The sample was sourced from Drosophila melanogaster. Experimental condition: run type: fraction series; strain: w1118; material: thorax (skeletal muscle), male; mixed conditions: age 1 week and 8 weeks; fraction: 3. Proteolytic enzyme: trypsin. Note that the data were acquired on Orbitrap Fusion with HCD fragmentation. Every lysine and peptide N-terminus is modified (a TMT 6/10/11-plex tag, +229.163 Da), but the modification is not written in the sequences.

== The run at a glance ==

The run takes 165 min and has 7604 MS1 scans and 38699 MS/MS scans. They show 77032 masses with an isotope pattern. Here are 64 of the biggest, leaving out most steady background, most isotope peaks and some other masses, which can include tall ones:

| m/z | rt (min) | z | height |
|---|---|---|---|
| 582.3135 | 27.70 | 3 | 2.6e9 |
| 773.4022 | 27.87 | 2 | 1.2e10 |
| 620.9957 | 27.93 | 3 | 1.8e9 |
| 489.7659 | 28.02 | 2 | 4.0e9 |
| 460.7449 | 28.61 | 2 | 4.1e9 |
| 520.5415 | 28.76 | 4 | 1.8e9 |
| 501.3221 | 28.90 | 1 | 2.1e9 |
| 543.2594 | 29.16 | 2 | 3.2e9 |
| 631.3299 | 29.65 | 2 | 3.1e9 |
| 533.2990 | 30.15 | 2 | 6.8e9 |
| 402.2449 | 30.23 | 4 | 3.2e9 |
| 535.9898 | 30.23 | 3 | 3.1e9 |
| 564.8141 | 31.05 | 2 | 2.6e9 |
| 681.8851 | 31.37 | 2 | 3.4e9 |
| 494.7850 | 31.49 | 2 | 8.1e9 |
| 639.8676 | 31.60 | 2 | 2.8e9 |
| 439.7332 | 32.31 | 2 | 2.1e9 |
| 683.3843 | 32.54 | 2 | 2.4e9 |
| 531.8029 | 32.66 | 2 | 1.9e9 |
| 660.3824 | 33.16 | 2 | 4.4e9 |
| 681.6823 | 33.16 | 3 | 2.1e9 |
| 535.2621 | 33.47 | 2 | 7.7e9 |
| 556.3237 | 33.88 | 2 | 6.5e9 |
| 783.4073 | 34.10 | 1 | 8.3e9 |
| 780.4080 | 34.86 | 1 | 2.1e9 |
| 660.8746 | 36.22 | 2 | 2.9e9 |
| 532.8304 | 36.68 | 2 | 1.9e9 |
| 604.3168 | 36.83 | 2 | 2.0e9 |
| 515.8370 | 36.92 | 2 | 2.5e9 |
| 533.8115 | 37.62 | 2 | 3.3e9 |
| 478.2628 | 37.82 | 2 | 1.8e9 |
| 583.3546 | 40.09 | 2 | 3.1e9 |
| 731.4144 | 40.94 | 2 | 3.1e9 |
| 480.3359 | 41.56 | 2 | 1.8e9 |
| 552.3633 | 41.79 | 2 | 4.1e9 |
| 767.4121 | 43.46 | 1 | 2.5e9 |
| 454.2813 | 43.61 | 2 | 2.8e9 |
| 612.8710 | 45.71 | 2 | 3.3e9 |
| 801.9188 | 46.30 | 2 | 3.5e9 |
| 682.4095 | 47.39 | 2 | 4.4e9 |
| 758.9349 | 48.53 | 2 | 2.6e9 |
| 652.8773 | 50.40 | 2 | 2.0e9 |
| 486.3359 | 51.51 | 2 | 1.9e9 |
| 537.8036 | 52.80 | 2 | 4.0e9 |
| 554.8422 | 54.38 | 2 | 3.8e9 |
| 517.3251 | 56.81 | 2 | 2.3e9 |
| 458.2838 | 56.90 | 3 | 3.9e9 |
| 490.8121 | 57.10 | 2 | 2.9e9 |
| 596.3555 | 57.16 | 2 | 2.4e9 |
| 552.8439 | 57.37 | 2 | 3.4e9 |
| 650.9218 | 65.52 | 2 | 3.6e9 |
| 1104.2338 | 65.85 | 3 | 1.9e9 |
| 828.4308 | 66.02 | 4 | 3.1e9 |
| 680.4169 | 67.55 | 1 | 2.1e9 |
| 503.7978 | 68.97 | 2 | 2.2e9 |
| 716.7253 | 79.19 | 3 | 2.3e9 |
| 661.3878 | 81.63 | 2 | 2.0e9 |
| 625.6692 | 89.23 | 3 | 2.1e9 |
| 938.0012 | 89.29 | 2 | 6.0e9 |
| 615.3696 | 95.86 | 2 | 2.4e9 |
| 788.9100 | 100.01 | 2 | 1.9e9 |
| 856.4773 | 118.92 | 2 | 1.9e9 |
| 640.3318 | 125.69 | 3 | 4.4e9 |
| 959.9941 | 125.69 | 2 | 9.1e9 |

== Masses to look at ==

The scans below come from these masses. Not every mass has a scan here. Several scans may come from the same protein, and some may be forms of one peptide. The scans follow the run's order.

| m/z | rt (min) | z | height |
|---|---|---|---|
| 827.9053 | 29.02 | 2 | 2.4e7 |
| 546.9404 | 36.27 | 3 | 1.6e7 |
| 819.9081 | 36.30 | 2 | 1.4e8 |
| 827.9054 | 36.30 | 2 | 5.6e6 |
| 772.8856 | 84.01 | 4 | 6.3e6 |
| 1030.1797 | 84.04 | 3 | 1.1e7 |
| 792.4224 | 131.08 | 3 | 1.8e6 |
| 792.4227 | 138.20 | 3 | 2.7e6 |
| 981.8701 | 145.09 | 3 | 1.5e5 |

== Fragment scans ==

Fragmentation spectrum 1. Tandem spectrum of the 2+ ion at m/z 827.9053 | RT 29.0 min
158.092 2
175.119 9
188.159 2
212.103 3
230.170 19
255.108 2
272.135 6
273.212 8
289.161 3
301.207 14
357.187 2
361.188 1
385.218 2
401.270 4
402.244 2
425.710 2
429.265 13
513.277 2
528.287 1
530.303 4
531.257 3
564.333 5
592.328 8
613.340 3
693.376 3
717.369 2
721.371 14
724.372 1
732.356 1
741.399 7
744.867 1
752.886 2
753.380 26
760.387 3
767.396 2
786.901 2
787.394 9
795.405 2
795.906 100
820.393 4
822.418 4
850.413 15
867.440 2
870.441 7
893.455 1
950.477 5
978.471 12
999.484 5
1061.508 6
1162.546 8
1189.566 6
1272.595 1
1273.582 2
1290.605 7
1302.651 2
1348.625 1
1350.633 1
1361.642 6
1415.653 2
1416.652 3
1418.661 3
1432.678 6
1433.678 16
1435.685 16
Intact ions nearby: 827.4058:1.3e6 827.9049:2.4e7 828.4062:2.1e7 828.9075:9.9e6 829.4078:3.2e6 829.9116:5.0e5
Possible identities: {"AQYEEQM(ox)QINR": 0.99}
Protein: Lamin Dm0 (Lam, P08928)
Peak annotations: 175.12 -> y(1) | 289.16 -> y(2) | 402.24 -> y(3) | 530.30 -> y(4) | 301.21 -> b(1) | 429.27 -> b(2) | 592.33 -> b(3) | 721.37 -> b(4) | 850.41 -> b(5) | 978.47 -> b(6) | 158.09 -> y(1)-NH3 | 272.14 -> y(2)-NH3 | 385.22 -> y(3)-NH3 | 513.28 -> y(4)-NH3 | 613.34 -> y(5)-CH4SO | 741.40 -> y(6)-CH4SO | 870.44 -> y(7)-CH4SO | 999.48 -> y(8)-CH4SO | 1162.55 -> y(9)-CH4SO | 1290.61 -> y(10)-CH4SO | 1061.51 -> b(7)-CH4SO | 1189.57 -> b(8)-CH4SO | 1302.65 -> b(9)-CH4SO | 273.21 -> a(1) | 401.27 -> a(2) | 564.33 -> a(3) | 693.38 -> a(4) | 822.42 -> a(5) | 950.48 -> a(6) | 795.91 -> precursor-CH4SO 2+ | 230.17 -> intact tag

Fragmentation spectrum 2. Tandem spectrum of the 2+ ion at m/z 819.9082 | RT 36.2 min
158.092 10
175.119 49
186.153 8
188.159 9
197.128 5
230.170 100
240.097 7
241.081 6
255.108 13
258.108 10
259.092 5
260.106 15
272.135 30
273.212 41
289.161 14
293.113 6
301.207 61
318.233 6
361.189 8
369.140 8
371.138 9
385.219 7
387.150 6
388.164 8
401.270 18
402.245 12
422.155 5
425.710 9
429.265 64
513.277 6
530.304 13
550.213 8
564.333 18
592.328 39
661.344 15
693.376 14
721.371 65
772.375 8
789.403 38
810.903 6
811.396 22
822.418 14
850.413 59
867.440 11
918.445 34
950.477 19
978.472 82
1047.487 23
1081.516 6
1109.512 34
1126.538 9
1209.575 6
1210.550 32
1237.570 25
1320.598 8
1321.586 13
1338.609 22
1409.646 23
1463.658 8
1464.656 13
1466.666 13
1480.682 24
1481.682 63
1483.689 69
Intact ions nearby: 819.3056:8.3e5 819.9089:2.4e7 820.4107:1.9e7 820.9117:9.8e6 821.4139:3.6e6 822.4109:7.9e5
Against scan 1, the neutral mass is about 15.99 Da lighter. Shared peaks include scan 1's b(3), b(4), b(5), b(6), y(1), y(2), y(3) and y(4).
Possible identities: {"AQYEEQMQINR": 0.99}
Protein: Lamin Dm0 (Lam, P08928)
Peak annotations: 175.12 -> y(1) | 289.16 -> y(2) | 402.25 -> y(3) | 530.30 -> y(4) | 661.34 -> y(5) | 789.40 -> y(6) | 918.45 -> y(7) | 1047.49 -> y(8) | 1210.55 -> y(9) | 1338.61 -> y(10) | 301.21 -> b(1) | 429.27 -> b(2) | 592.33 -> b(3) | 721.37 -> b(4) | 850.41 -> b(5) | 978.47 -> b(6) | 1109.51 -> b(7) | 1237.57 -> b(8) | 158.09 -> y(1)-NH3 | 272.14 -> y(2)-NH3 | 385.22 -> y(3)-NH3 | 513.28 -> y(4)-NH3 | 772.38 -> y(6)-NH3 | 1320.60 -> y(10)-H2O | 1321.59 -> y(10)-NH3 | 273.21 -> a(1) | 401.27 -> a(2) | 564.33 -> a(3) | 693.38 -> a(4) | 822.42 -> a(5) | 950.48 -> a(6) | 1081.52 -> a(7) | 1209.58 -> a(8) | 810.90 -> precursor-H2O 2+ | 811.40 -> precursor-NH3 2+ | 240.10 -> internal EQ-H2O | 241.08 -> internal EE-H2O | 258.11 -> internal EQ | 259.09 -> internal EE | 260.11 -> internal QM | 293.11 -> internal YE | 369.14 -> internal EEQ-H2O | 387.15 -> internal EEQ | 388.16 -> internal QMQ | 422.16 -> internal YEE | 550.21 -> internal QYEE | 230.17 -> intact tag

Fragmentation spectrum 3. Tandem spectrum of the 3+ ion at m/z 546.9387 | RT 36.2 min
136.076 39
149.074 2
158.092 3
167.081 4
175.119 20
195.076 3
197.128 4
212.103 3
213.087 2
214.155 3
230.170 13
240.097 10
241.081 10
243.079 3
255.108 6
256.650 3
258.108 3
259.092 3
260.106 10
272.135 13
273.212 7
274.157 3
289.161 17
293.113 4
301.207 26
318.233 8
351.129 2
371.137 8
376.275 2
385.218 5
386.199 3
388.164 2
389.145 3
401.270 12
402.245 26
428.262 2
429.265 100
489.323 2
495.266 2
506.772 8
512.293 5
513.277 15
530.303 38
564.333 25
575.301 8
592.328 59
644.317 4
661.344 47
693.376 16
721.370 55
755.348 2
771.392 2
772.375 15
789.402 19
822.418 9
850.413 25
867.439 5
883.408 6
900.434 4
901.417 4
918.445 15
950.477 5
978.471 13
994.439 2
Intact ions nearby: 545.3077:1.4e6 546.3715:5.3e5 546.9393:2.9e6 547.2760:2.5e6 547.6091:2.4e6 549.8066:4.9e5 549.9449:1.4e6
Same neutral mass as scan 2, at another charge and at about the same time. The peaks in common include scan 2's b(6), y(1), y(2), y(3), y(4), y(5), y(6) and y(7).
Possible identities: {"AQYEEQMQINR": 0.99}
Protein: Lamin Dm0 (Lam, P08928)
Peak annotations: 175.12 -> y(1) | 289.16 -> y(2) | 402.25 -> y(3) | 530.30 -> y(4) | 661.34 -> y(5) | 789.40 -> y(6) | 918.45 -> y(7) | 301.21 -> b(1) | 429.27 -> b(2) | 592.33 -> b(3) | 721.37 -> b(4) | 850.41 -> b(5) | 978.47 -> b(6) | 158.09 -> y(1)-NH3 | 272.14 -> y(2)-NH3 | 385.22 -> y(3)-NH3 | 512.29 -> y(4)-H2O | 513.28 -> y(4)-NH3 | 644.32 -> y(5)-NH3 | 772.38 -> y(6)-NH3 | 900.43 -> y(7)-H2O | 901.42 -> y(7)-NH3 | 575.30 -> b(3)-NH3 | 273.21 -> a(1) | 401.27 -> a(2) | 564.33 -> a(3) | 693.38 -> a(4) | 822.42 -> a(5) | 950.48 -> a(6) | 240.10 -> internal EQ-H2O | 241.08 -> internal EE-H2O | 258.11 -> internal EQ | 259.09 -> internal EE | 260.11 -> internal QM | 293.11 -> internal YE | 371.14 -> internal EQM-H2O | 388.16 -> internal QMQ | 389.15 -> internal EQM | 136.08 -> Imm-Y | 230.17 -> intact tag

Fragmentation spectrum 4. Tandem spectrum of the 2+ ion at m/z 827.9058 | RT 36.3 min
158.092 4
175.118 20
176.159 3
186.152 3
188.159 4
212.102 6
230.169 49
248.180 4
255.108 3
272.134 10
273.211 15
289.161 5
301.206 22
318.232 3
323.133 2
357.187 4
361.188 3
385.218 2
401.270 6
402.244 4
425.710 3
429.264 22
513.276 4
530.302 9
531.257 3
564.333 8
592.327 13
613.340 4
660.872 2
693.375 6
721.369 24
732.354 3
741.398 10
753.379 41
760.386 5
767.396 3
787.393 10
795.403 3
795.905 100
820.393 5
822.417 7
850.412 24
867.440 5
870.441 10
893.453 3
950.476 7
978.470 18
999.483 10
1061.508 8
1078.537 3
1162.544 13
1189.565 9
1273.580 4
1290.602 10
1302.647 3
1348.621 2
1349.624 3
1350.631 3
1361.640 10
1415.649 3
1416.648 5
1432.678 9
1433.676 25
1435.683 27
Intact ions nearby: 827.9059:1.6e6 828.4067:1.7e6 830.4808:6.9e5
Same precursor as scan 1, but 7 min later. Shared peaks include scan 1's b(3), b(4), b(5), b(6), y(1), y(2), y(3) and y(4).
Possible identities: {"AQYEEQM(ox)QINR": 0.99}
Protein: Lamin Dm0 (Lam, P08928)
Peak annotations: 175.12 -> y(1) | 289.16 -> y(2) | 402.24 -> y(3) | 530.30 -> y(4) | 301.21 -> b(1) | 429.26 -> b(2) | 592.33 -> b(3) | 721.37 -> b(4) | 850.41 -> b(5) | 978.47 -> b(6) | 158.09 -> y(1)-NH3 | 272.13 -> y(2)-NH3 | 385.22 -> y(3)-NH3 | 513.28 -> y(4)-NH3 | 613.34 -> y(5)-CH4SO | 741.40 -> y(6)-CH4SO | 870.44 -> y(7)-CH4SO | 999.48 -> y(8)-CH4SO | 1162.54 -> y(9)-CH4SO | 1290.60 -> y(10)-CH4SO | 1061.51 -> b(7)-CH4SO | 1189.57 -> b(8)-CH4SO | 1302.65 -> b(9)-CH4SO | 1349.62 -> b(9)-NH3 | 273.21 -> a(1) | 401.27 -> a(2) | 564.33 -> a(3) | 693.38 -> a(4) | 822.42 -> a(5) | 950.48 -> a(6) | 795.91 -> precursor-CH4SO 2+ | 230.17 -> intact tag | 1350.63 -> b(9)-NH3 iso1

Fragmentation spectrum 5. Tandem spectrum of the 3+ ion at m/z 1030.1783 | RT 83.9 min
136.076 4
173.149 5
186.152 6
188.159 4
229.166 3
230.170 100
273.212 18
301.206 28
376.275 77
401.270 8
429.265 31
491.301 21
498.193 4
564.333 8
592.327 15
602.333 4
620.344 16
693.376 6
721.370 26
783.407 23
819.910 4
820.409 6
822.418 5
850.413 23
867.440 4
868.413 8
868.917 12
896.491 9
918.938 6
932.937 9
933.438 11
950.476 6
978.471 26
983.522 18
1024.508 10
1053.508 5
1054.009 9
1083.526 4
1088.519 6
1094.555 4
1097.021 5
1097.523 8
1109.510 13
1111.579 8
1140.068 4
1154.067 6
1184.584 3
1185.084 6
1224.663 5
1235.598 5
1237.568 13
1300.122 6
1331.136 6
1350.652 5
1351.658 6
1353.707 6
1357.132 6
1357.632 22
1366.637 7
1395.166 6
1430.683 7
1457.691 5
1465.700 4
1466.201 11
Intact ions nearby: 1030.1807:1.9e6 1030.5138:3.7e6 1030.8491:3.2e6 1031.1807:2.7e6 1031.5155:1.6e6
Against scan 2, the neutral mass is about 1449.71 Da heavier. Shared peaks include that scan's b(1), b(2), b(3), b(4), b(5), b(6), b(7) and b(8).
Possible identities: {"AQYEEQMQINRDEIQSLYEDK": 0.99}
Protein: Lamin Dm0 (Lam, P08928)
Peak annotations: 376.28 -> y(1) | 491.30 -> y(2) | 620.34 -> y(3) | 783.41 -> y(4) | 896.49 -> y(5) | 983.52 -> y(6) | 1111.58 -> y(7) | 1224.66 -> y(8) | 1353.71 -> y(9) | 1184.58 -> y(17) 2+ | 301.21 -> b(1) | 429.27 -> b(2) | 592.33 -> b(3) | 721.37 -> b(4) | 850.41 -> b(5) | 978.47 -> b(6) | 1109.51 -> b(7) | 1237.57 -> b(8) | 1350.65 -> b(9) | 868.41 -> b(12) 2+ | 932.94 -> b(13) 2+ | 1053.51 -> b(15) 2+ | 1097.02 -> b(16) 2+ | 1357.13 -> b(20) 2+ | 602.33 -> y(3)-H2O | 1094.56 -> y(7)-NH3 | 1088.52 -> b(16)-NH3 2+ | 273.21 -> a(1) | 401.27 -> a(2) | 564.33 -> a(3) | 693.38 -> a(4) | 822.42 -> a(5) | 950.48 -> a(6) | 1024.51 -> precursor-NH3 3+ | 136.08 -> Imm-Y | 230.17 -> intact tag | 868.92 -> b(12) 2+ iso1 | 933.44 -> b(13) 2+ iso1 | 1054.01 -> b(15) 2+ iso1 | 1097.52 -> b(16) 2+ iso1 | 1185.08 -> y(17) 2+ iso1 | 1351.66 -> b(9) iso1

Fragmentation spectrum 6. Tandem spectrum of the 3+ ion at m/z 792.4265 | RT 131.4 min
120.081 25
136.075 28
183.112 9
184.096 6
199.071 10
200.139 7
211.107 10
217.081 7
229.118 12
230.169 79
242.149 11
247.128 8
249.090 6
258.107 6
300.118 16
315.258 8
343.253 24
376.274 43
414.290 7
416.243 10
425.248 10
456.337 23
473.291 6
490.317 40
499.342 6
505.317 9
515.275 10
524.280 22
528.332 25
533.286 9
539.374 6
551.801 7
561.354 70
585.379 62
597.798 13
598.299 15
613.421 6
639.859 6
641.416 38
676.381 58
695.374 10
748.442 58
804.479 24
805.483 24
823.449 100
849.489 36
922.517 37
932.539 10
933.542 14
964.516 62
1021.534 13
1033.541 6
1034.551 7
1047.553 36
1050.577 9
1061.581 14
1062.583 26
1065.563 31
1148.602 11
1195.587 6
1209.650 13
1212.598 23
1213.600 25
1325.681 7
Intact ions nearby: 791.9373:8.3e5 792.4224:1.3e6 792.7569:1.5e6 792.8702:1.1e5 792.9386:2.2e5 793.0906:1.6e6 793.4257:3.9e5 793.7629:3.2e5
Possible identities: {"LIEYTDTM(ox)LQVFDANK": 0.99}
Protein: Calbindin-32 (Cbp53E, P41044)
Peak annotations: 376.27 -> y(1) | 490.32 -> y(2) | 561.35 -> y(3) | 676.38 -> y(4) | 823.45 -> y(5) | 922.52 -> y(6) | 1050.58 -> y(7) | 343.25 -> b(1) | 456.34 -> b(2) | 585.38 -> b(3) | 748.44 -> b(4) | 849.49 -> b(5) | 964.52 -> b(6) | 1065.56 -> b(7) | 1212.60 -> b(8) | 1325.68 -> b(9) | 473.29 -> y(2)-NH3 | 1033.54 -> y(7)-NH3 | 1047.55 -> b(7)-H2O | 1148.60 -> b(8)-CH4SO | 315.26 -> a(1) | 199.07 -> internal TD-H2O | 217.08 -> internal TD | 242.15 -> internal LQ | 249.09 -> internal TM(ox) | 120.08 -> Imm-F | 136.08 -> Imm-Y | 230.17 -> intact tag | 1034.55 -> y(7)-NH3 iso1 | 1213.60 -> b(8) iso1

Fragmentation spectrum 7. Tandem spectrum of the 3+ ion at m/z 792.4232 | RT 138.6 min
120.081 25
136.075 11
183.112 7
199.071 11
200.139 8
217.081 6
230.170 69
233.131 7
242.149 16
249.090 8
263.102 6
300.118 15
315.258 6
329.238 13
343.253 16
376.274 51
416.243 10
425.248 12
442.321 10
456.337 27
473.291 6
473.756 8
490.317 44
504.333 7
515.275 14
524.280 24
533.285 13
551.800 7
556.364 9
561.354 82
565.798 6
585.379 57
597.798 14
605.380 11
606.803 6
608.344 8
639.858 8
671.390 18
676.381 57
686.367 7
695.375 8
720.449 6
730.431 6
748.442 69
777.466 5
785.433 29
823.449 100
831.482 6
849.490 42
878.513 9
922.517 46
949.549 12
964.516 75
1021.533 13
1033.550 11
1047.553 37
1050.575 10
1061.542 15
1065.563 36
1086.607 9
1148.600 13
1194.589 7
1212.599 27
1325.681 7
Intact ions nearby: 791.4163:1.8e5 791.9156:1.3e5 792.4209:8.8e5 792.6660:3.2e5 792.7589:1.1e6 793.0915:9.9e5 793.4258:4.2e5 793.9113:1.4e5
The same precursor as scan 6, but 7 min later. The peaks in common include scan 6's b(9), y(1), y(2), y(3), y(4), y(5), y(6) and y(7).
Possible identities: {"LIEYTDTM(ox)LQVFDANK": 0.99}
Protein: Calbindin-32 (Cbp53E, P41044)
Peak annotations: 376.27 -> y(1) | 490.32 -> y(2) | 561.35 -> y(3) | 676.38 -> y(4) | 823.45 -> y(5) | 922.52 -> y(6) | 1050.58 -> y(7) | 343.25 -> b(1) | 456.34 -> b(2) | 585.38 -> b(3) | 748.44 -> b(4) | 849.49 -> b(5) | 964.52 -> b(6) | 1065.56 -> b(7) | 1212.60 -> b(8) | 1325.68 -> b(9) | 473.29 -> y(2)-NH3 | 1033.55 -> y(7)-NH3 | 730.43 -> b(4)-H2O | 831.48 -> b(5)-H2O | 1047.55 -> b(7)-H2O | 1148.60 -> b(8)-CH4SO | 1194.59 -> b(8)-H2O | 315.26 -> a(1) | 720.45 -> a(4) | 199.07 -> internal TD-H2O | 217.08 -> internal TD | 242.15 -> internal LQ | 249.09 -> internal TM(ox) | 263.10 -> internal FD | 120.08 -> Imm-F | 136.08 -> Imm-Y | 230.17 -> intact tag

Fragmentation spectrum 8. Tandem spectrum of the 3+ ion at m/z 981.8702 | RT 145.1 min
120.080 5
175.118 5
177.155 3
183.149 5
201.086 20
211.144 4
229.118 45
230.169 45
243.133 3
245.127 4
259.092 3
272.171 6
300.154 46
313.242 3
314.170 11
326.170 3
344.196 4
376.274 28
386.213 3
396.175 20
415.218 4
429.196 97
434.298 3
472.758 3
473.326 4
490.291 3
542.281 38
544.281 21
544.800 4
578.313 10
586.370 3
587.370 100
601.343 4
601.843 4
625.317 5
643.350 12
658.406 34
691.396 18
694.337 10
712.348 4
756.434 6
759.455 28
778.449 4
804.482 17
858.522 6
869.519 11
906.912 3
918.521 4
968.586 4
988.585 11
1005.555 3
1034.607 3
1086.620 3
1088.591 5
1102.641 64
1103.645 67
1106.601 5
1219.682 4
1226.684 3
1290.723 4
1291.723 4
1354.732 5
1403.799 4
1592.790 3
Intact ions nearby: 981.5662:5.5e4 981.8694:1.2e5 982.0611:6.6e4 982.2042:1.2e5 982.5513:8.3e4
Possible identities: {"ANYLLNSTIAGLEEADAVLLVGTNPR": 0.99}
Protein: NADH-ubiquinone oxidoreductase 75 kDa subunit, mitochondrial (ND-75, Q94511)
Peak annotations: 175.12 -> y(1) | 272.17 -> y(2) | 386.21 -> y(3) | 544.28 -> y(5) | 643.35 -> y(6) | 756.43 -> y(7) | 869.52 -> y(8) | 968.59 -> y(9) | 1354.73 -> y(13) | 578.31 -> b(3) | 691.40 -> b(4) | 804.48 -> b(5) | 918.52 -> b(6) | 1005.56 -> b(7) | 1106.60 -> b(8) | 1219.68 -> b(9) | 1290.72 -> b(10) | 1088.59 -> b(8)-H2O | 230.17 -> intact tag | 1291.72 -> b(10) iso1

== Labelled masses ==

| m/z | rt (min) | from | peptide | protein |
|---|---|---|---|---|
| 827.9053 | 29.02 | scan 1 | AQYEEQM(ox)QINR | Lam |
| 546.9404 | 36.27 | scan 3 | AQYEEQMQINR | Lam |
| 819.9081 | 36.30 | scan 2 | AQYEEQMQINR | Lam |
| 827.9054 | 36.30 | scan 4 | AQYEEQM(ox)QINR | Lam |
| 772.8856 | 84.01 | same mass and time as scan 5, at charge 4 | AQYEEQMQINRDEIQSLYEDK | Lam |
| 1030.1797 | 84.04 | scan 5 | AQYEEQMQINRDEIQSLYEDK | Lam |
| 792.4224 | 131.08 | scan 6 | LIEYTDTM(ox)LQVFDANK | Cbp53E |
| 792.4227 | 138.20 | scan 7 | LIEYTDTM(ox)LQVFDANK | Cbp53E |
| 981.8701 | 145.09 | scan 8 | ANYLLNSTIAGLEEADAVLLVGTNPR | ND-75 |

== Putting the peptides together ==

- Scans 1, 2, 3, 4 and 5: 2 peptides of Lamin Dm0 (Lam, P08928). These scans cover residues 273-293 of its 622 residues.